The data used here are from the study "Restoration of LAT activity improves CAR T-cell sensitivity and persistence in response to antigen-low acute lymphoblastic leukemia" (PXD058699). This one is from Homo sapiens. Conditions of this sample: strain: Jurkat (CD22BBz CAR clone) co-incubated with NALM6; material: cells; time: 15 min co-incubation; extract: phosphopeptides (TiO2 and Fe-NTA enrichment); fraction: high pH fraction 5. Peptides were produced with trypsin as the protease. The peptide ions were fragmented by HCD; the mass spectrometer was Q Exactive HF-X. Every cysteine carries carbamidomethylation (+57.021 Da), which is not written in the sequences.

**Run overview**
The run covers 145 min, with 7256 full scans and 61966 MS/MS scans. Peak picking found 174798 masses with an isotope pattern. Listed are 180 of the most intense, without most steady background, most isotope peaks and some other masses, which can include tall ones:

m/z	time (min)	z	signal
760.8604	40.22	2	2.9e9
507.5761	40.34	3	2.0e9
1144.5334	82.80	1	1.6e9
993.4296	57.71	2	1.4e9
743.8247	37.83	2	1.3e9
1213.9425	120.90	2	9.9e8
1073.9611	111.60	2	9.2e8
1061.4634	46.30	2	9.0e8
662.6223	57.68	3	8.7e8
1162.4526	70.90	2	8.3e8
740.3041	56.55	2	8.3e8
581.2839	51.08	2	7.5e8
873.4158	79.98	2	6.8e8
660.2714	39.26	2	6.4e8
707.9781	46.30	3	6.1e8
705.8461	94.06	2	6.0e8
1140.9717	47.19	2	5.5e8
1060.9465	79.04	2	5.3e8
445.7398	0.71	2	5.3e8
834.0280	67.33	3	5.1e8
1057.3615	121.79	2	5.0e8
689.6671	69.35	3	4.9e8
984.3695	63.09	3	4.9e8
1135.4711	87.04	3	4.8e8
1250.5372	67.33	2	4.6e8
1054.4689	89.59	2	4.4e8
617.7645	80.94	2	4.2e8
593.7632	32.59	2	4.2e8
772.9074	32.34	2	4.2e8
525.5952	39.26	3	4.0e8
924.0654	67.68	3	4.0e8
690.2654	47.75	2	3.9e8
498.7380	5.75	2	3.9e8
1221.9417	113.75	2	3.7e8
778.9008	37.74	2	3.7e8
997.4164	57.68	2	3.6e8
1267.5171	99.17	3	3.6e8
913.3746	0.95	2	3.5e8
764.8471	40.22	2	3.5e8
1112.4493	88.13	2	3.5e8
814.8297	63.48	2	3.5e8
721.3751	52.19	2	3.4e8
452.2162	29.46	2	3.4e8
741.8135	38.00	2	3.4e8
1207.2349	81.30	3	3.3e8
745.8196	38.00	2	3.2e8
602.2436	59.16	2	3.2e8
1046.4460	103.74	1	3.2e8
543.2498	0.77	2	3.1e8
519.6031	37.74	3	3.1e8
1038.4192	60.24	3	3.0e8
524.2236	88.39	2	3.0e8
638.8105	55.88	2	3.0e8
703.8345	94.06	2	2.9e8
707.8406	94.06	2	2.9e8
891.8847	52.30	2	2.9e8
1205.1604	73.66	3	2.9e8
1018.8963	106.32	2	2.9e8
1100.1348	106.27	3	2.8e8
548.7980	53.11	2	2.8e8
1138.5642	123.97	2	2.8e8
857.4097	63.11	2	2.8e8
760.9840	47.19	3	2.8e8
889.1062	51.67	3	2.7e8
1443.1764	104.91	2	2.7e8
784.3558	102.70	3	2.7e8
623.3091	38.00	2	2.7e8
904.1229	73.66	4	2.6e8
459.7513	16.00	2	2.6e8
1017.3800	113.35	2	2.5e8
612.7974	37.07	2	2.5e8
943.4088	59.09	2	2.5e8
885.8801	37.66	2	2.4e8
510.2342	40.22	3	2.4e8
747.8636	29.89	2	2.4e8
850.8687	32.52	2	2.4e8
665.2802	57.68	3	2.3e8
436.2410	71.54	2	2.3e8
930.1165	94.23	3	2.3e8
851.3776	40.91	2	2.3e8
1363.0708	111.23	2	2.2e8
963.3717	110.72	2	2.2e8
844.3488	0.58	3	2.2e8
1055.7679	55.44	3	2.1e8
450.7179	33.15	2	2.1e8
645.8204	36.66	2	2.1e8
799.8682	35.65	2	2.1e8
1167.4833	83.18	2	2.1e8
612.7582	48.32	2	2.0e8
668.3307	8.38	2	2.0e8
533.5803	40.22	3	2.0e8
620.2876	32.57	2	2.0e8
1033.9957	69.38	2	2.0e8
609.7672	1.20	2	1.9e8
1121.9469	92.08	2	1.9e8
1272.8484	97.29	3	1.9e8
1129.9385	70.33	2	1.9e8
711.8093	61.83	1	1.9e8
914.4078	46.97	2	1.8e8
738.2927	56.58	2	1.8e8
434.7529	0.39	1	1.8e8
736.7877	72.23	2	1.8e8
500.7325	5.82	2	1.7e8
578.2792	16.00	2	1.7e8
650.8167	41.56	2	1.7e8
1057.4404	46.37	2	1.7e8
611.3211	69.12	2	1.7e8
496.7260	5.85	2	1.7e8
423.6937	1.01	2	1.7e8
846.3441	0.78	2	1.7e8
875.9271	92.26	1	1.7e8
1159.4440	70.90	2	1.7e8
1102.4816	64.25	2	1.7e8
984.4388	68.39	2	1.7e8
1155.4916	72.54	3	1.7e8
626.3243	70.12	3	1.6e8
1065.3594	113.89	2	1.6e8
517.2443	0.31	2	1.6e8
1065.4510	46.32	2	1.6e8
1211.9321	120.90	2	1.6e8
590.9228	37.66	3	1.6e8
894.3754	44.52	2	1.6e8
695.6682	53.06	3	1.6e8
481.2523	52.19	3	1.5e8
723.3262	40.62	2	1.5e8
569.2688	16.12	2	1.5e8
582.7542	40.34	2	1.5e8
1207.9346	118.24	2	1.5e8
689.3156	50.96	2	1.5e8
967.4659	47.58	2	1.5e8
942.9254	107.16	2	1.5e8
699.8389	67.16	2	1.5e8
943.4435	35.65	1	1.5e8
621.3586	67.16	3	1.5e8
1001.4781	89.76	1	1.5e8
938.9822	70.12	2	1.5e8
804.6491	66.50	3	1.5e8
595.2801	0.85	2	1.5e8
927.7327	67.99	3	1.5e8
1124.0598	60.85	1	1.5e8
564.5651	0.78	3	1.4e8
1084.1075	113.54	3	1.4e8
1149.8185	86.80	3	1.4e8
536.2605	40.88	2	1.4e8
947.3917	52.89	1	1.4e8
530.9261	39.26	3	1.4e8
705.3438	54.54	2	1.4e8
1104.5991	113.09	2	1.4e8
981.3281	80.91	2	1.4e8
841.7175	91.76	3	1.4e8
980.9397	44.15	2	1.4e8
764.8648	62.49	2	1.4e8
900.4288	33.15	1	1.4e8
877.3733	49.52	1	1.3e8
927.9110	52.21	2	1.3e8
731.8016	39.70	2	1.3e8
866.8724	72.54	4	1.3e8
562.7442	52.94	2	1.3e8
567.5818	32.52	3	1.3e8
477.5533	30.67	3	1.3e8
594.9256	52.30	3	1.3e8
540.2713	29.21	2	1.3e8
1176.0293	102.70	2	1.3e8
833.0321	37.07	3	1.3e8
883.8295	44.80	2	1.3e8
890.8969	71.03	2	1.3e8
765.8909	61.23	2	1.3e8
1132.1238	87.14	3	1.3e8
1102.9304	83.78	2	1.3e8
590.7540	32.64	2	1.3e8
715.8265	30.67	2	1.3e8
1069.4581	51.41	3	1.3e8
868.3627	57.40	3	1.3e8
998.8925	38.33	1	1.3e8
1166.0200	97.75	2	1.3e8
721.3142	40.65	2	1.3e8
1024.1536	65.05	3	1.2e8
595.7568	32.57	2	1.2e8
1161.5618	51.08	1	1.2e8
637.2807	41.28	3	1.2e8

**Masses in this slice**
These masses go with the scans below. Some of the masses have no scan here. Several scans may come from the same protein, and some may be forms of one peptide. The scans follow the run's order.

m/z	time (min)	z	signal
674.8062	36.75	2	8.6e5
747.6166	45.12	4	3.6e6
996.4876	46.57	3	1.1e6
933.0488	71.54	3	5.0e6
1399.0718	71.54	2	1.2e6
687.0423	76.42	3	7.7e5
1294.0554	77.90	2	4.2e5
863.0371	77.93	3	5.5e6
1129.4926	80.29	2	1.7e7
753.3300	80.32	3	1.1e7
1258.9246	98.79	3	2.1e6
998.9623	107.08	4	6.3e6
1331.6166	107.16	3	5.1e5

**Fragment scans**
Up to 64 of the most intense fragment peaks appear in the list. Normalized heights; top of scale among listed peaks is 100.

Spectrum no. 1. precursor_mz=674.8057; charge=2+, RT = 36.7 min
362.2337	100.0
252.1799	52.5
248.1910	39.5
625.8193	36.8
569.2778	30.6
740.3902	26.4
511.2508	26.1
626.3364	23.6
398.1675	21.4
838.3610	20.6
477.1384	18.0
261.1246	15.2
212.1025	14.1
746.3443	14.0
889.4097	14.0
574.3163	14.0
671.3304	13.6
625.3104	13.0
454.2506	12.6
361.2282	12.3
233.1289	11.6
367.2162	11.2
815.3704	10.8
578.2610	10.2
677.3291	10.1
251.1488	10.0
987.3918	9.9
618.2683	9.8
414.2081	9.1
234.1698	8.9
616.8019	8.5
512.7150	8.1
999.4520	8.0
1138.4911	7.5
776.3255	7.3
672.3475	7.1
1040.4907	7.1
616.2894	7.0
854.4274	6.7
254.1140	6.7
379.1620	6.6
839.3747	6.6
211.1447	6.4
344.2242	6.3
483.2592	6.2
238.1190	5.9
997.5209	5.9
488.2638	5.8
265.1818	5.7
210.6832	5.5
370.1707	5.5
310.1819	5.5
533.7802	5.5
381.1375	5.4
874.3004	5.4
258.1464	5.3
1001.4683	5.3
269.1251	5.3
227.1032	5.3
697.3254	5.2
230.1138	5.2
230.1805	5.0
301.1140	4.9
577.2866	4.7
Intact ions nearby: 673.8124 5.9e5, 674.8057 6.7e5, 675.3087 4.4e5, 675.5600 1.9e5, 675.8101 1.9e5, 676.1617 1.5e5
Best candidate: LPNGEPS[Phospho]PDPGGK[Label:2H(4)]
Confidence: high
Source protein: TSC22 domain family protein 4 (TSC22D4, Q9Y3Q8)
Matched peaks: 211.1447: b2; 212.1025: int. PN; 227.1032: int. EP; 265.1818: y3; 269.1251: int. PNG; 301.1140: int. NGE; 344.2242: y4-18; 362.2337: y4; 398.1675: int. PNGE; 477.1384: int. PS[Phospho]PD; 483.2592: a5; 511.2508: b5; 512.7150: y10^2; 569.2778: y12-98^2; 574.3163: y6; 618.2683: y12^2; 625.8193: p-98^2; 677.3291: b7-98; 740.3902: y8-98; 838.3610: y8; 889.4097: b9-98; 987.3918: b9; 1040.4907: y11-98; 1138.4911: y11

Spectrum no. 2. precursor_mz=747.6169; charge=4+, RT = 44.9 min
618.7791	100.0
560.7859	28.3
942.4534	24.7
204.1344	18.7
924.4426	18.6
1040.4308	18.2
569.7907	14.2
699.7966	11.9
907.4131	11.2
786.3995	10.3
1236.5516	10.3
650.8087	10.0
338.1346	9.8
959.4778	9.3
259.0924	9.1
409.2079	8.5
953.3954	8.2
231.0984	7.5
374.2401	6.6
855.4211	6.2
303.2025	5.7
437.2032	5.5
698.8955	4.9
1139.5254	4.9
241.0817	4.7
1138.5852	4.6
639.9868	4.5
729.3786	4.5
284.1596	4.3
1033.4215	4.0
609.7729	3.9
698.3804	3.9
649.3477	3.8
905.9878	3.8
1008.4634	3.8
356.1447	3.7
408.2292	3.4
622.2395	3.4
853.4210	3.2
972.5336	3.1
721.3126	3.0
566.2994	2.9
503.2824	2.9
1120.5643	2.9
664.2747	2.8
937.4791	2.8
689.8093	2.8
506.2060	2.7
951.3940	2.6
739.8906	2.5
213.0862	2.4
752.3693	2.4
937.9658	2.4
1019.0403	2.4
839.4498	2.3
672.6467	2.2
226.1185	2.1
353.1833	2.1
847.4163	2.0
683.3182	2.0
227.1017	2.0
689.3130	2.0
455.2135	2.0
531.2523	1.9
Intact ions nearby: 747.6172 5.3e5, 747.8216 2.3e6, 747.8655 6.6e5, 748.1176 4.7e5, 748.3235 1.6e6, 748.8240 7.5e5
Best candidate: AEK[Label:2H(4)]PPLSASSPQQR[Label:13C(6)]PPEPETGESAGTS[Phospho]R[Label:13C(6)]
Confidence: low
Alternatives: AEK[Label:2H(4)]PPLSASSPQQR[Label:13C(6)]PPEPETGESAGT[Phospho]SR[Label:13C(6)] [very low]
The fragments leave the site open.
Source protein: TSC22 domain family protein 4 (TSC22D4, Q9Y3Q8), if the peptide is right
Matched peaks under the best match: 408.2292: y4-98; 506.2060: y4; 566.2994: y6-98; 664.2747: y6; 672.6467: y18^3; 752.3693: y8-98; 853.4210: y9-98; 905.9878: b17^2; 951.3940: y9; 959.4778: y18-98^2; 972.5336: b10; 1008.4634: y18^2; 1019.0403: b19^2

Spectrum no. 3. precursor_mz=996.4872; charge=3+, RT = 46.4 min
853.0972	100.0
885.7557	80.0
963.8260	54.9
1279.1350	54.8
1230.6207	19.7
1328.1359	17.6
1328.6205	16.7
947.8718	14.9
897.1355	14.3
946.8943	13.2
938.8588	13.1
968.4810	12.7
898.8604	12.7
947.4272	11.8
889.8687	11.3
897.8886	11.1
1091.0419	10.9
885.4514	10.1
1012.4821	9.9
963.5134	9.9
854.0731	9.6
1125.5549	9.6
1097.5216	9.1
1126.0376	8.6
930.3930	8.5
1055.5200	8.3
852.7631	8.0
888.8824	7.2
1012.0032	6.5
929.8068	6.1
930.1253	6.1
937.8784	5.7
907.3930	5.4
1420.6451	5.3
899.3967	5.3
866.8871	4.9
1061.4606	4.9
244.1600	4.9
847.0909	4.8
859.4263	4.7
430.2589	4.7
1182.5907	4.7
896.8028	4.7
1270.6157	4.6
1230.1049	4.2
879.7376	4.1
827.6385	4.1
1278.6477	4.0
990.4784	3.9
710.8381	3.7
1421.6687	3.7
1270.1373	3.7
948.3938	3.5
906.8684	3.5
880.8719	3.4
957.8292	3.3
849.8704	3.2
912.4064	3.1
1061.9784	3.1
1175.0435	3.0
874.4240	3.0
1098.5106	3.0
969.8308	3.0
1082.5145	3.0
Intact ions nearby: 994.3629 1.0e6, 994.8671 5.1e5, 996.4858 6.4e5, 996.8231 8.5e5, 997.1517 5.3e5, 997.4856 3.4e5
Best candidate: AEK[Label:2H(4)]PPLS[Phospho]ASSPQQR[Label:13C(6)]PPEPETGESAGTSR[Label:13C(6)]
Confidence: fairly high
Source protein: TSC22 domain family protein 4 (TSC22D4, Q9Y3Q8)
Matched peaks: 430.2589: b4; 710.8381: y14^2; 885.7557: y25^3; 963.8260: p-98^3; 968.4810: y18^2; 990.4784: p-18^3; 1012.0032: y19^2; 1055.5200: y20^2; 1082.5145: y21-17^2; 1091.0419: y21^2; 1097.5216: y11; 1125.5549: y22-98^2; 1230.6207: y24-98^2; 1270.6157: y24-18^2; 1279.1350: y25-98^2; 1328.1359: y25^2

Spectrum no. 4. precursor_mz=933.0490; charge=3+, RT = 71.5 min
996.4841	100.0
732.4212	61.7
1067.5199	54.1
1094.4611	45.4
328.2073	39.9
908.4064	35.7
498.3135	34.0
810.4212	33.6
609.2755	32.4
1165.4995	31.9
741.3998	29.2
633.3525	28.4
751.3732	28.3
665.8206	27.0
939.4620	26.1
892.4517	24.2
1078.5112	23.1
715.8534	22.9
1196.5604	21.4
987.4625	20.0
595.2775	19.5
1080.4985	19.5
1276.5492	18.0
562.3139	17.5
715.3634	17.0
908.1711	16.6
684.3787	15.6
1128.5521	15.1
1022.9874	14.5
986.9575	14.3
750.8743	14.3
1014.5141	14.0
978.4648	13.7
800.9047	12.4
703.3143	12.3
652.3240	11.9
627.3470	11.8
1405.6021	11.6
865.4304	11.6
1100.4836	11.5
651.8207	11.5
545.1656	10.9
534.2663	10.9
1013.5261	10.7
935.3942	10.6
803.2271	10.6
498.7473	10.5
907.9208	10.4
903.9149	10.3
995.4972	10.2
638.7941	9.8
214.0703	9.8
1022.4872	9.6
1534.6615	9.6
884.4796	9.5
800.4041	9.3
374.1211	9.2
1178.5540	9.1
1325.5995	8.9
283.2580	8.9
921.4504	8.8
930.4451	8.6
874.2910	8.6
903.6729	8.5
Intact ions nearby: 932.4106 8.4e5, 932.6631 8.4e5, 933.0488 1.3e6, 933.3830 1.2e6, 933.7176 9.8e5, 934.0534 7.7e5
Best candidate: K[Label:2H(4)]QETAAVCGET[Phospho]DEEAGES[Phospho]GGEGIFR[Label:13C(6)]
Confidence: high
Source protein: Proline-rich protein 12 (PRR12, Q9ULL5)
Matched peaks: 328.2073: y2; 374.1211: int. DEE; 498.3135: y4; 498.7473: y10-98^2; 534.2663: y11-98^2; 562.3139: b5; 633.3525: b6; 638.7941: b12-98^2; 684.3787: y6; 703.3143: b13-98^2; 732.4212: b7; 741.3998: y7; 810.4212: y8-98; 892.4517: b8; 908.4064: y8; 939.4620: y9-98; 996.4841: y10-98; 1067.5199: y11-98; 1078.5112: b10; 1094.4611: y10; 1165.4995: y11; 1196.5604: y12-98; 1325.5995: y13-98; 1534.6615: b14-98

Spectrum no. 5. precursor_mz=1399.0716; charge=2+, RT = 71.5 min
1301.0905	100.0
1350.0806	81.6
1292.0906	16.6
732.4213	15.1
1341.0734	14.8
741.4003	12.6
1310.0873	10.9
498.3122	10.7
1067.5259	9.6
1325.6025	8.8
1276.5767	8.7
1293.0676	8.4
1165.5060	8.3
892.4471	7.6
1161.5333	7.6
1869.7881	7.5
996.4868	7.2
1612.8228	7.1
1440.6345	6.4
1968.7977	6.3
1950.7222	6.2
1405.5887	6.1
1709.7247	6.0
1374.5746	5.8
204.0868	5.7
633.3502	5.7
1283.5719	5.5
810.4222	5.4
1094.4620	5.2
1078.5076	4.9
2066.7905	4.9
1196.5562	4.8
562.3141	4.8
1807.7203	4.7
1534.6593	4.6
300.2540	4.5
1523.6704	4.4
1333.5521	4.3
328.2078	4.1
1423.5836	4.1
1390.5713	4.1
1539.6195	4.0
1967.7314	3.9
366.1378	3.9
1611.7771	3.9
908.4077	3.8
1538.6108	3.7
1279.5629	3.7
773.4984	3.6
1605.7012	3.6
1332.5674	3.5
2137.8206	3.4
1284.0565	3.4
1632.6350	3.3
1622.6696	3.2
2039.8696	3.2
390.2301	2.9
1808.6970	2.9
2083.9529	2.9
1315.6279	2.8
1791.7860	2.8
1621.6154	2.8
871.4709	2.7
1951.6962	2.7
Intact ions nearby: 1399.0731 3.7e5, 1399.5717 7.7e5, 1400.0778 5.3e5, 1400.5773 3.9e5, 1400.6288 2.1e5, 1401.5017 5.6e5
The same neutral mass as scan 4, in a different charge state and at about the same time. The peaks in common include that scan's b8, b10, y2, y4, y7, y8, y10 and y11.
Best candidate: K[Label:2H(4)]QETAAVCGET[Phospho]DEEAGES[Phospho]GGEGIFR[Label:13C(6)]
Confidence: high
Source protein: Proline-rich protein 12 (PRR12, Q9ULL5)
Matched peaks: 328.2078: y2; 390.2301: b3; 498.3122: y4; 562.3141: b5; 633.3502: b6; 732.4213: b7; 741.4003: y7; 810.4222: y8-98; 892.4471: b8; 908.4077: y8; 996.4868: y10-98; 1067.5259: y11-98; 1078.5076: b10; 1094.4620: y10; 1161.5333: b11-98; 1165.5060: y11; 1196.5562: y12-98; 1276.5767: b12-98; 1325.6025: y13-98; 1350.0806: p-98^2; 1374.5746: b12; 1390.5713: p-17^2; 1405.5887: y13-18; 1423.5836: y13; 1440.6345: y14-98; 1534.6593: b14-98; 1538.6108: y14; 1539.6195: y14 13C; 1605.7012: b15-98; 1632.6350: b14; 1791.7860: b17-98; 1807.7203: y17-98; 1967.7314: y18-98; 2066.7905: y19-98; 2137.8206: y20-98

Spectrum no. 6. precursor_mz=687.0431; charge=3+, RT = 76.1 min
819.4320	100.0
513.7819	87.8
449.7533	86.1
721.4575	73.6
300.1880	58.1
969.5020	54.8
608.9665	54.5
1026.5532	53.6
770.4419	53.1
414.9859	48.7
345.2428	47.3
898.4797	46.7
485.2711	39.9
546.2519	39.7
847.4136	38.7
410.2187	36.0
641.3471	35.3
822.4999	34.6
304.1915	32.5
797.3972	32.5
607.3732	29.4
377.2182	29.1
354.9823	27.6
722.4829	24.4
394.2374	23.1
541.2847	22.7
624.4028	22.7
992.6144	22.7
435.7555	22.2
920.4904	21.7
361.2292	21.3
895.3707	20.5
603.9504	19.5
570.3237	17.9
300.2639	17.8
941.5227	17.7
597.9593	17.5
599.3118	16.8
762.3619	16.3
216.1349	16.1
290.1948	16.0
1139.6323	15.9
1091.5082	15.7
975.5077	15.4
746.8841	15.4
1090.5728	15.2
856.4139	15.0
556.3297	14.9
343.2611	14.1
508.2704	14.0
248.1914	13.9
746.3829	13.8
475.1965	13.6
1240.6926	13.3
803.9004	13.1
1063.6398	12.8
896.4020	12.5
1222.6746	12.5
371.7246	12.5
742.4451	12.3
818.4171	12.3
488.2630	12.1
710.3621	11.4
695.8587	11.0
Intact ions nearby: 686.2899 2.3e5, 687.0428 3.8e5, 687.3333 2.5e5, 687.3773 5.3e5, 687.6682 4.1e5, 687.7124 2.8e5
Best candidate: R[Label:13C(6)]HPPLYQAGLTPPLS[Phospho]PPK[Label:2H(4)]
Confidence: high
Source protein: Proline-rich protein 12 (PRR12, Q9ULL5)
Matched peaks: 248.1914: y2; 300.1880: b2; 304.1915: b5^2; 345.2428: y3; 361.2292: y7-98^2; 410.2187: y7^2; 449.7533: b7^2; 475.1965: int. PPLS[Phospho]; 485.2711: b8^2; 508.2704: y9-18^2; 513.7819: b9^2; 570.3237: b10^2; 607.3732: b5; 624.4028: y6-98; 721.4575: y7-98; 742.4451: a6; 770.4419: b6; 819.4320: y7; 822.4999: y8-98; 920.4904: y8; 992.6144: y10-98; 1026.5532: b9; 1063.6398: y11-98; 1090.5728: y10; 1139.6323: b10; 1222.6746: b11-18; 1240.6926: b11

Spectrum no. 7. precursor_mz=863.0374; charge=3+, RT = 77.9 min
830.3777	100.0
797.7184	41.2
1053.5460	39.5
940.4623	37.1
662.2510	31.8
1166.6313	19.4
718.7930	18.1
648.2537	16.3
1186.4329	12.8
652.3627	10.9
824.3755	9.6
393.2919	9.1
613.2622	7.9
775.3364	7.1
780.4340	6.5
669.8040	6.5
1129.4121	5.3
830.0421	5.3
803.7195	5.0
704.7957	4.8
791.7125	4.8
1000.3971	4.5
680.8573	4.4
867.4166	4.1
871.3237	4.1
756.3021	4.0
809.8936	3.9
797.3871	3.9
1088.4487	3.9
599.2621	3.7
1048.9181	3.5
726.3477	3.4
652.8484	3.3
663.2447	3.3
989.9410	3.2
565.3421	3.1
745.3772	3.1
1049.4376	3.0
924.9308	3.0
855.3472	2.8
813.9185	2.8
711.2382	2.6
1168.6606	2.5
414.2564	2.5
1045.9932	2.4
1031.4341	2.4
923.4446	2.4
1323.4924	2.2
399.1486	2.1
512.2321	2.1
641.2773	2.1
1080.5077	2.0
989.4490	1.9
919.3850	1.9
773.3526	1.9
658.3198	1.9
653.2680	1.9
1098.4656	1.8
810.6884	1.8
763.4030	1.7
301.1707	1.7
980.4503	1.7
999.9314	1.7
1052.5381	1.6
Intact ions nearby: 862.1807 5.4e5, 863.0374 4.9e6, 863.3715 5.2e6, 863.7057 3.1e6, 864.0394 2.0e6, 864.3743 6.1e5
Best candidate: S[Phospho]R[Label:13C(6)]S[Phospho]IEDDEEGHLICQSGDVLR[Label:13C(6)]
Confidence: high
Source protein: Dual specificity protein kinase CLK4 (CLK4, Q9HAZ1)
Matched peaks: 393.2919: y3; 399.1486: b3-98; 512.2321: b4-98; 565.3421: y5; 641.2773: b5-98; 652.3627: y6; 662.2510: b11-98^2; 680.8573: y12^2; 711.2382: b11^2; 718.7930: b12-98^2; 745.3772: y13^2; 756.3021: b6-98; 763.4030: y7-17; 775.3364: b13-98^2; 780.4340: y7; 809.8936: y14^2; 830.3777: p-98^3; 855.3472: b14-98^2; 867.4166: y15^2; 871.3237: b7-98; 919.3850: b15-98^2; 923.4446: y8-17; 924.9308: y16^2; 940.4623: y8; 980.4503: y17-18^2; 989.4490: y17^2; 1045.9932: y18^2; 1048.9181: b18-98^2; 1053.5460: y9; 1080.5077: y19-98^2; 1098.4656: b19-98^2; 1129.4121: b9-98; 1166.6313: y10; 1186.4329: b10-98; 1323.4924: b11-98

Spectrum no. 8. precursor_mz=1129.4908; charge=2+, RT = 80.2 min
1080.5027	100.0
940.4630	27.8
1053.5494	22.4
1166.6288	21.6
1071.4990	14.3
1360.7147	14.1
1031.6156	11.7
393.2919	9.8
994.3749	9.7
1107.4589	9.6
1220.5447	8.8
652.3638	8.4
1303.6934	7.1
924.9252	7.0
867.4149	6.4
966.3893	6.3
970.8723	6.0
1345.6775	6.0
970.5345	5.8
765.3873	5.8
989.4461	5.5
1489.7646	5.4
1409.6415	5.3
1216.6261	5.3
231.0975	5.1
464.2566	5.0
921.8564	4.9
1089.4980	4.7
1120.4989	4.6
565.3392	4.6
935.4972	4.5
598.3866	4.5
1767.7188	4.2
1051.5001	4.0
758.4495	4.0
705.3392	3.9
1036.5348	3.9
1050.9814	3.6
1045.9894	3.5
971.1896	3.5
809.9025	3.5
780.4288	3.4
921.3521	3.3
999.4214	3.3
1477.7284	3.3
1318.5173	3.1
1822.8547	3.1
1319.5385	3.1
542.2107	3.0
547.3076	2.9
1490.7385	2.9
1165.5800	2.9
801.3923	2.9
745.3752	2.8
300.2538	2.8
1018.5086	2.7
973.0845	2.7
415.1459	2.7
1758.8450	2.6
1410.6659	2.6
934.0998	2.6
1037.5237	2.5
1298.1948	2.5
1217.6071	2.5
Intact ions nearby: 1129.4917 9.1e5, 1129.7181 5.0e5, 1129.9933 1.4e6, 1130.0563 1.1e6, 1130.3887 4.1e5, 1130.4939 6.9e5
Against scan 7, the neutral mass is about 329.12 Da lighter. The peaks in common include scan 7's y9, y10, y13^2, y14^2, y15^2, y16^2, y17^2 and y18^2.
Best candidate: S[Phospho]IEDDEEGHLICQSGDVLR[Label:13C(6)]
Confidence: high
Source protein: Dual specificity protein kinase CLK4 (CLK4, Q9HAZ1)
Matched peaks: 393.2919: y3; 542.2107: b5-98; 565.3392: y5; 652.3638: y6; 745.3752: y13^2; 780.4288: y7; 801.3923: y14-17^2; 809.9025: y14^2; 867.4149: y15^2; 924.9252: y16^2; 940.4630: y8; 989.4461: y17^2; 994.3749: b9-98; 1045.9894: y18^2; 1053.5494: y9; 1080.5027: p-98^2; 1107.4589: b10-98; 1120.4989: p-18^2; 1166.6288: y10; 1220.5447: b11-98; 1303.6934: y11; 1318.5173: b11; 1360.7147: y12; 1489.7646: y13; 1767.7188: b16-98

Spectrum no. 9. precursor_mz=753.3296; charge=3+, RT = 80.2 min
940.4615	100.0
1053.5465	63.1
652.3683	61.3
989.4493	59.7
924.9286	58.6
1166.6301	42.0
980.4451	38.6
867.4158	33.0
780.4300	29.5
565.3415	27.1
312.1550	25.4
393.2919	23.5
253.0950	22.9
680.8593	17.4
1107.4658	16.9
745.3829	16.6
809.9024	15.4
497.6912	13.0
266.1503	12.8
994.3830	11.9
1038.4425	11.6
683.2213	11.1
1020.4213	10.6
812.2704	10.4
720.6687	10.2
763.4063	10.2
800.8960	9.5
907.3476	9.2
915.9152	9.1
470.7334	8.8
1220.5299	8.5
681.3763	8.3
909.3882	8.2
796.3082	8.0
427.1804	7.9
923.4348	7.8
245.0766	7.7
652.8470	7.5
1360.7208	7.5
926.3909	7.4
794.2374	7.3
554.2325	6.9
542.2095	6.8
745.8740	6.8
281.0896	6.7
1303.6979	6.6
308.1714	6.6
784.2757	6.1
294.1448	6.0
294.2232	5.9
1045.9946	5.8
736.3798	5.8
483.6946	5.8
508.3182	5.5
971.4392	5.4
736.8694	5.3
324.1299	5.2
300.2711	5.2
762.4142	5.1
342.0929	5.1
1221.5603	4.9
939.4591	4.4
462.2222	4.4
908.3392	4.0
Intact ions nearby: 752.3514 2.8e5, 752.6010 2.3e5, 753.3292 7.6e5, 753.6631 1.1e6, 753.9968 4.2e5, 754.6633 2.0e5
Same neutral mass as scan 8, at another charge and at about the same time. Shared peaks include that scan's y11, y12, y13^2, y14^2, y15^2, y16^2, y17^2 and y18^2.
Best candidate: S[Phospho]IEDDEEGHLICQSGDVLR[Label:13C(6)]
Confidence: high
Source protein: Dual specificity protein kinase CLK4 (CLK4, Q9HAZ1)
Matched peaks: 245.0766: int. ED; 253.0950: a2; 281.0896: b2; 294.2232: y2; 308.1714: int. GHL; 312.1550: b3-98; 324.1299: int. EGH; 393.2919: y3; 427.1804: b4-98; 462.2222: y8-17^2; 470.7334: y8^2; 497.6912: b9-98^2; 508.3182: y4; 542.2095: b5-98; 554.2325: b10-98^2; 565.3415: y5; 652.3683: y6; 680.8593: y12^2; 720.6687: p-98^3; 736.3798: y13-18^2; 736.8694: y13-17^2; 745.3829: y13^2; 762.4142: y7-18; 763.4063: y7-17; 780.4300: y7; 800.8960: y14-18^2; 809.9024: y14^2; 867.4158: y15^2; 915.9152: y16-18^2; 923.4348: y8-17; 924.9286: y16^2; 940.4615: y8; 980.4451: y17-18^2; 989.4493: y17^2; 994.3830: b9-98; 1045.9946: y18^2; 1053.5465: y9; 1107.4658: b10-98; 1166.6301: y10; 1303.6979: y11; 1360.7208: y12

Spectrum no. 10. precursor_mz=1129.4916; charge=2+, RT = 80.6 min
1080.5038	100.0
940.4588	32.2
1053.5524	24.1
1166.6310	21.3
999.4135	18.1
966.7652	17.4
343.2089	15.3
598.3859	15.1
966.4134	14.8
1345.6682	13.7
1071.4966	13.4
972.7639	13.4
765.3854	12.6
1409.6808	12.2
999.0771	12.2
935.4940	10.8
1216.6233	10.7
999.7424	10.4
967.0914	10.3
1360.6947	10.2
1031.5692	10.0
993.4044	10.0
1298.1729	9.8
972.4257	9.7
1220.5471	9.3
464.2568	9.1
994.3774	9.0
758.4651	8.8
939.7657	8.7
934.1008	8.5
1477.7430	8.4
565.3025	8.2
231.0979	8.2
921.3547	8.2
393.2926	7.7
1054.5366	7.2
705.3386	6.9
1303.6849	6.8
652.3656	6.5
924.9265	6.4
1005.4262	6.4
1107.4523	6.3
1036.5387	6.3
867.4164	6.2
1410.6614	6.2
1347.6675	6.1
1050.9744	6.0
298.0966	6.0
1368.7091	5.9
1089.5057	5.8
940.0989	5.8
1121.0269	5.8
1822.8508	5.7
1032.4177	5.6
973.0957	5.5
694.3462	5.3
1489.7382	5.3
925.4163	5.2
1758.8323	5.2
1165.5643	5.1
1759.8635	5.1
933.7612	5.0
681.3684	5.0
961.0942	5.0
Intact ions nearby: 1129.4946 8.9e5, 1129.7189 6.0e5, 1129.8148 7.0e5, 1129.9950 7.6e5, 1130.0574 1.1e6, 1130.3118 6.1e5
Same precursor as scan 8 and at about the same time. Shared peaks include scan 8's y8, y9, y10, y11, y12, y13, y15^2 and y16^2.
Best candidate: S[Phospho]IEDDEEGHLICQSGDVLR[Label:13C(6)]
Confidence: high
Source protein: Dual specificity protein kinase CLK4 (CLK4, Q9HAZ1)
Matched peaks: 393.2926: y3; 652.3656: y6; 867.4164: y15^2; 924.9265: y16^2; 940.4588: y8; 994.3774: b9-98; 1036.5387: y9-17; 1053.5524: y9; 1080.5038: p-98^2; 1107.4523: b10-98; 1166.6310: y10; 1220.5471: b11-98; 1303.6849: y11; 1360.6947: y12; 1489.7382: y13

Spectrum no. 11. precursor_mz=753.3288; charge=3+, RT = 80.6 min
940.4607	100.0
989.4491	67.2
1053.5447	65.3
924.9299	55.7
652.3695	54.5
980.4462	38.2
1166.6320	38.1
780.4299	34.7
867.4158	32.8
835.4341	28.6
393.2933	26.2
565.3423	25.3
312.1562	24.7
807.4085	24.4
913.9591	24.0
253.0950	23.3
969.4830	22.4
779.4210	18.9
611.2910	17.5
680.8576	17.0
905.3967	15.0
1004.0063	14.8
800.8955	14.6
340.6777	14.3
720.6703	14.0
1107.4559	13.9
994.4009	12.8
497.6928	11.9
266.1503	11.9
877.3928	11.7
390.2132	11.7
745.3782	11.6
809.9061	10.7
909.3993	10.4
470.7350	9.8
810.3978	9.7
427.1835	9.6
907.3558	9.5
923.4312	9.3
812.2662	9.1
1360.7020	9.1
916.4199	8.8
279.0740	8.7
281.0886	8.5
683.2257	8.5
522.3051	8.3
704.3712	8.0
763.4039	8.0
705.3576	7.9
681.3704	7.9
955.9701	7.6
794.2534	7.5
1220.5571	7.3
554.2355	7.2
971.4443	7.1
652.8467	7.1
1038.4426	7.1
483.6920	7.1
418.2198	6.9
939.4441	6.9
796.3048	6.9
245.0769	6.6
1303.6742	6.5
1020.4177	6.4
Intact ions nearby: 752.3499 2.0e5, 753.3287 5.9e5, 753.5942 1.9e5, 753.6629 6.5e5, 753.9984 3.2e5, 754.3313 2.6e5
Same precursor as scan 9 and at about the same time. Recurring here: that scan's y11, y12, y12^2, y13^2, y14^2, y15^2, y16^2 and y17^2.
Best candidate: S[Phospho]IEDDEEGHLICQSGDVLR[Label:13C(6)]
Confidence: high
Source protein: Dual specificity protein kinase CLK4 (CLK4, Q9HAZ1)
Matched peaks: 245.0769: int. ED; 253.0950: a2; 281.0886: b2; 312.1562: b3-98; 393.2933: y3; 427.1835: b4-98; 470.7350: y8^2; 497.6928: b9-98^2; 554.2355: b10-98^2; 565.3423: y5; 652.3695: y6; 680.8576: y12^2; 720.6703: p-98^3; 745.3782: y13^2; 763.4039: y7-17; 780.4299: y7; 800.8955: y14-18^2; 809.9061: y14^2; 867.4158: y15^2; 916.4199: y16-17^2; 923.4312: y8-17; 924.9299: y16^2; 940.4607: y8; 980.4462: y17-18^2; 989.4491: y17^2; 1053.5447: y9; 1107.4559: b10-98; 1166.6320: y10; 1220.5571: b11-98; 1303.6742: y11; 1360.7020: y12

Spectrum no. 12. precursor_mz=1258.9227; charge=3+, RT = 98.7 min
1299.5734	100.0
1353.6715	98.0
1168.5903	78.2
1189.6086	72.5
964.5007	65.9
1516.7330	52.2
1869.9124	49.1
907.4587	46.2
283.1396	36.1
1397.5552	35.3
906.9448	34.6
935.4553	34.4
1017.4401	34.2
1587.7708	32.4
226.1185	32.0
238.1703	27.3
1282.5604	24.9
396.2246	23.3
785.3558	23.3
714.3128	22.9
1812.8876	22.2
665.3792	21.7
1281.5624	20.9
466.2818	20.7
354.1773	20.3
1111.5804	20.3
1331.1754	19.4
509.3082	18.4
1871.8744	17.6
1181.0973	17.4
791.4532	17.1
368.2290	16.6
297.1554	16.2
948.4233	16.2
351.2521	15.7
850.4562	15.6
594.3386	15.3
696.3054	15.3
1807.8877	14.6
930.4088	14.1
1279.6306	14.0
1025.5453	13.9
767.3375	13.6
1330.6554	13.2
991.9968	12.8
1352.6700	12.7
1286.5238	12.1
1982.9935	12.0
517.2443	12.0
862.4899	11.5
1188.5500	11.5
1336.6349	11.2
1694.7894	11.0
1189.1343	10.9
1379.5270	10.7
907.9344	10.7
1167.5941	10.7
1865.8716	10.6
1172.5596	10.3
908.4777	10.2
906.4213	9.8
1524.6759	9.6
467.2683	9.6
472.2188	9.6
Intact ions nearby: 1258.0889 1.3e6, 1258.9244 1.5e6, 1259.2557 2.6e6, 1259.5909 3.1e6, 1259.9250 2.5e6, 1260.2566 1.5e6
Best candidate: ASGAGGAGGQAYS[Phospho]PGQPQGLLGPQAYGQGFGGGQAQDLSK[Label:2H(4)]
Confidence: high
Source protein: Proline-rich protein 12 (PRR12, Q9ULL5)
Matched peaks: 226.1185: int. QP; 238.1703: y2; 283.1396: int. PGQ; 297.1554: int. PQA; 351.2521: y3; 354.1773: int. QPQ; 396.2246: int. PQGL; 466.2818: y4; 472.2188: b7; 509.3082: int. PQGLL; 517.2443: int. PQAYG; 594.3386: y5; 665.3792: y6; 696.3054: b10-18; 714.3128: b10; 767.3375: b11-18; 785.3558: b11; 850.4562: y8; 906.9448: y18^2; 930.4088: b12-18; 935.4553: y19^2; 948.4233: b12; 964.5007: y10; 991.9968: y20^2; 1017.4401: b13-98; 1111.5804: y11; 1168.5903: y12; 1181.0973: y24-17^2; 1189.6086: y24^2; 1279.6306: y13-17; 1299.5734: b16-98; 1336.6349: y14-17; 1353.6715: y14; 1379.5270: b16-18; 1397.5552: b16; 1516.7330: y15; 1524.6759: b18-98; 1587.7708: y16; 1694.7894: b20-98; 1807.8877: b21-98; 1812.8876: y18; 1869.9124: y19; 1982.9935: y20

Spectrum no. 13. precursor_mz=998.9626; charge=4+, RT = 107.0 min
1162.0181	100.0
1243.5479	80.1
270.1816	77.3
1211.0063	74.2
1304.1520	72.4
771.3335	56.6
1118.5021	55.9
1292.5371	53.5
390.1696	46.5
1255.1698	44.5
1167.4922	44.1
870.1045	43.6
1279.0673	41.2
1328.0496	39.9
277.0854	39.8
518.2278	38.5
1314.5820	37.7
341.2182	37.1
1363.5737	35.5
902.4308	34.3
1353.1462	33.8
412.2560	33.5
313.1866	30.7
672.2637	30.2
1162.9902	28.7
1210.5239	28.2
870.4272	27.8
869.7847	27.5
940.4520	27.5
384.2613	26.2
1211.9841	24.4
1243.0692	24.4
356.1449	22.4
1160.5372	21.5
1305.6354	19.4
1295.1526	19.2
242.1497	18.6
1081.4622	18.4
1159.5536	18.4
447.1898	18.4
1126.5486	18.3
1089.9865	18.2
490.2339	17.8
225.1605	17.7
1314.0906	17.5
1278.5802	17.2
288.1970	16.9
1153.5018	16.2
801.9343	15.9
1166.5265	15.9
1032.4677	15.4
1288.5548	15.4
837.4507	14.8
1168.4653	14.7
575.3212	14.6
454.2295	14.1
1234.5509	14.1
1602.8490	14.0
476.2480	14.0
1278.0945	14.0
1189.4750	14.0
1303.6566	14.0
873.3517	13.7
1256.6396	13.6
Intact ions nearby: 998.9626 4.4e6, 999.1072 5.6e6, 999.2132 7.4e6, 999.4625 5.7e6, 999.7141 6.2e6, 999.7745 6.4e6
Best candidate: M[Oxidation]ELGAPEEMGQVPPLDS[Phospho]R[Label:13C(6)]PSS[Phospho]PALYFTHDASLVHK[Label:2H(4)]
Confidence: low
Alternatives: M[Oxidation]ELGAPEEMGQVPPLDSR[Label:13C(6)]PS[Phospho]S[Phospho]PALYFTHDASLVHK[Label:2H(4)] [very low]; M[Oxidation]ELGAPEEMGQVPPLDS[Phospho]R[Label:13C(6)]PS[Phospho]SPALYFTHDASLVHK[Label:2H(4)] [very low]
The fragments leave the site open.
Source protein: TSC22 domain family protein 4 (TSC22D4, Q9Y3Q8), if the peptide is right
Matched peaks under the best match: 242.1497: int. LGA; 277.0854: b2; 288.1970: y2; 356.1449: int. PEE; 390.1696: b3; 447.1898: b4; 454.2295: b5-64; 490.2339: a5; 518.2278: b5; 672.2637: int. PEEMGQ; 801.9343: y14^2; 902.4308: y23^3; 1288.5548: b12; 1304.1520: y23-98^2; 1353.1462: y23^2; 1602.8490: y14

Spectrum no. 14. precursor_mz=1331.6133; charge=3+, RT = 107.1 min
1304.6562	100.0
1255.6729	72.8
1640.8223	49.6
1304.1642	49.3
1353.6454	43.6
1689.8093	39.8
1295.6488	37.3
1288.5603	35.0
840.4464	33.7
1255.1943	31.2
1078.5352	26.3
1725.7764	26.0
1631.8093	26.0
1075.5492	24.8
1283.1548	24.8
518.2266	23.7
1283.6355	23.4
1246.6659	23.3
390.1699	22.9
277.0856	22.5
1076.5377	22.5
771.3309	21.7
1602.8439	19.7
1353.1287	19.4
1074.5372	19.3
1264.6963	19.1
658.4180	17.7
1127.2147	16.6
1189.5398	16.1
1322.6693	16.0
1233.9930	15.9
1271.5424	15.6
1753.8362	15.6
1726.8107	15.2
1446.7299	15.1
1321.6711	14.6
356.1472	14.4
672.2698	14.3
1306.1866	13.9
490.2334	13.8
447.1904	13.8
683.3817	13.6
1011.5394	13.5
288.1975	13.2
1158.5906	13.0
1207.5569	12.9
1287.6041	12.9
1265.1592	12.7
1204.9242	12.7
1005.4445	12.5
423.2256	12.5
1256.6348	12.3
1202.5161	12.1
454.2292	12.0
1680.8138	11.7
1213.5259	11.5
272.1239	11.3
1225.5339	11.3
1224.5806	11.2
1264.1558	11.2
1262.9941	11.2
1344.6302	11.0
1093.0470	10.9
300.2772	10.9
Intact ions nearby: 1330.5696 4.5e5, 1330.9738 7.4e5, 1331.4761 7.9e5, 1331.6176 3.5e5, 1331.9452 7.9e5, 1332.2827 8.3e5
Best candidate: M[Oxidation]ELGAPEEMGQVPPLDS[Phospho]R[Label:13C(6)]PSS[Phospho]PALYFTHDASLVHK[Label:2H(4)]
Confidence: low
Alternatives: M[Oxidation]ELGAPEEMGQVPPLDSR[Label:13C(6)]PS[Phospho]S[Phospho]PALYFTHDASLVHK[Label:2H(4)] [low]; M[Oxidation]ELGAPEEMGQVPPLDS[Phospho]R[Label:13C(6)]PS[Phospho]SPALYFTHDASLVHK[Label:2H(4)] [very low]
The fragments leave the site open.
Source protein: TSC22 domain family protein 4 (TSC22D4, Q9Y3Q8)
Matched peaks under the best match: 277.0856: b2; 288.1975: y2; 356.1472: int. PEE; 390.1699: b3; 423.2256: int. PPLD; 447.1904: b4; 454.2292: b5-64; 490.2334: a5; 518.2266: b5; 658.4180: y6; 672.2698: int. PEEMGQ; 1011.5394: y9; 1093.0470: y19-98^2; 1271.5424: b12-17; 1287.6041: b24-98^2; 1288.5603: b12; 1304.1642: y23-98^2; 1304.6562: y11-17; 1321.6711: y11; 1322.6693: y11 13C; 1344.6302: y23-17^2; 1353.1287: y23^2; 1602.8439: y14; 1640.8223: y29-98^2; 1689.8093: y29^2

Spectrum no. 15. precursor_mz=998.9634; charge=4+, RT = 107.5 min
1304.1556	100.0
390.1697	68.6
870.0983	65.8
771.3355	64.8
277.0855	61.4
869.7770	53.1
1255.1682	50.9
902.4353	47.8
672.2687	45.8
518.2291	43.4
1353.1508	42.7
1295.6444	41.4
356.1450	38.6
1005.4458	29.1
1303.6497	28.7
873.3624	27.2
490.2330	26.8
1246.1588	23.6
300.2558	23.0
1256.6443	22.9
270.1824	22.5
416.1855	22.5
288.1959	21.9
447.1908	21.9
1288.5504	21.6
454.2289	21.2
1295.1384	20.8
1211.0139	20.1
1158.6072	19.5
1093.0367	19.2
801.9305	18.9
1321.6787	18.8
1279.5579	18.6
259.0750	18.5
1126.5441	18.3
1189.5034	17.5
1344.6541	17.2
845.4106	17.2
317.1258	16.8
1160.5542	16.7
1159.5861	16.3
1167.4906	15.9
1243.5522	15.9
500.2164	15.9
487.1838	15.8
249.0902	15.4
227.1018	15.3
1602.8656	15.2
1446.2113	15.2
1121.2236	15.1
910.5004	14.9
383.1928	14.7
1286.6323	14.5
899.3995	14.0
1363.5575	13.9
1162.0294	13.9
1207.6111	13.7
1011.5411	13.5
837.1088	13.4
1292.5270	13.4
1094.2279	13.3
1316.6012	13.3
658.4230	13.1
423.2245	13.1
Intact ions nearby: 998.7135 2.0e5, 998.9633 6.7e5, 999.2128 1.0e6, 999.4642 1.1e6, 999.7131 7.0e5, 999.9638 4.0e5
Best candidate: M[Oxidation]ELGAPEEMGQVPPLDS[Phospho]R[Label:13C(6)]PSS[Phospho]PALYFTHDASLVHK[Label:2H(4)]
Confidence: low
Alternatives: M[Oxidation]ELGAPEEMGQVPPLDSR[Label:13C(6)]PS[Phospho]S[Phospho]PALYFTHDASLVHK[Label:2H(4)] [very low]; M[Oxidation]ELGAPEEMGQVPPLDS[Phospho]R[Label:13C(6)]PS[Phospho]SPALYFTHDASLVHK[Label:2H(4)] [very low]
The fragments leave the site open.
Source protein: TSC22 domain family protein 4 (TSC22D4, Q9Y3Q8)
Matched peaks under the best match: 227.1018: int. PE; 249.0902: a2; 259.0750: b2-18; 277.0855: b2; 288.1959: y2; 317.1258: int. MGQ; 356.1450: int. PEE; 383.1928: b4-64; 390.1697: b3; 423.2245: int. PPLD; 447.1908: b4; 454.2289: b5-64; 487.1838: int. PEEM; 490.2330: a5; 500.2164: b5-18; 518.2291: b5; 658.4230: y6; 672.2687: int. PEEMGQ; 801.9305: y14^2; 873.3624: b8; 902.4353: y23^3; 910.5004: y8; 1011.5411: y9; 1093.0367: y19-98^2; 1158.6072: y10; 1189.5034: b11; 1288.5504: b12; 1303.6497: y11-18; 1304.1556: y23-98^2; 1321.6787: y11; 1344.6541: y23-17^2; 1353.1508: y23^2; 1446.2113: y26-98^2; 1602.8656: y14

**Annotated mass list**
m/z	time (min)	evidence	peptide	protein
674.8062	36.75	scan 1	LPNGEPS[Phospho]PDPGGK[Label:2H(4)]	TSC22D4
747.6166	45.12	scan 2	AEK[Label:2H(4)]PPLSASSPQQR[Label:13C(6)]PPEPETGESAGTS[Phospho]R[Label:13C(6)] (only a guess)	TSC22D4, if the peptide is right
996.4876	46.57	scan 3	AEK[Label:2H(4)]PPLS[Phospho]ASSPQQR[Label:13C(6)]PPEPETGESAGTSR[Label:13C(6)]	TSC22D4
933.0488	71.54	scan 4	K[Label:2H(4)]QETAAVCGET[Phospho]DEEAGES[Phospho]GGEGIFR[Label:13C(6)]	PRR12
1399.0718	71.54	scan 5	K[Label:2H(4)]QETAAVCGET[Phospho]DEEAGES[Phospho]GGEGIFR[Label:13C(6)]	PRR12
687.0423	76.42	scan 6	R[Label:13C(6)]HPPLYQAGLTPPLS[Phospho]PPK[Label:2H(4)]	PRR12
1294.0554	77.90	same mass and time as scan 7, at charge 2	S[Phospho]R[Label:13C(6)]S[Phospho]IEDDEEGHLICQSGDVLR[Label:13C(6)]	CLK4
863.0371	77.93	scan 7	S[Phospho]R[Label:13C(6)]S[Phospho]IEDDEEGHLICQSGDVLR[Label:13C(6)]	CLK4
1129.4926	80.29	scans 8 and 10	S[Phospho]IEDDEEGHLICQSGDVLR[Label:13C(6)]	CLK4
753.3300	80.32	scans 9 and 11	S[Phospho]IEDDEEGHLICQSGDVLR[Label:13C(6)]	CLK4
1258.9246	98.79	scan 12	ASGAGGAGGQAYS[Phospho]PGQPQGLLGPQAYGQGFGGGQAQDLSK[Label:2H(4)]	PRR12
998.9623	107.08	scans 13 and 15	M[Oxidation]ELGAPEEMGQVPPLDS[Phospho]R[Label:13C(6)]PSS[Phospho]PALYFTHDASLVHK[Label:2H(4)] (site uncertain)	TSC22D4
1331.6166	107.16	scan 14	M[Oxidation]ELGAPEEMGQVPPLDS[Phospho]R[Label:13C(6)]PSS[Phospho]PALYFTHDASLVHK[Label:2H(4)] (site uncertain)	TSC22D4

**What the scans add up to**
- Scans 1, 3, 14 and 15: 3 peptides of TSC22 domain family protein 4 (TSC22D4, Q9Y3Q8). These scans cover residues 43-55, 181-208 and 244-278 of its 395 residues. Scans 2 and 13 may belong here too.
- Scans 4, 5, 6 and 12: 3 peptides of Proline-rich protein 12 (PRR12, Q9ULL5). These scans cover residues 432-471, 1294-1311 and 1551-1575 of its 2036 residues.
- Scans 7, 8, 9, 10 and 11: 2 peptides of Dual specificity protein kinase CLK4 (CLK4, Q9HAZ1). These scans cover residues 136-156 of its 481 residues.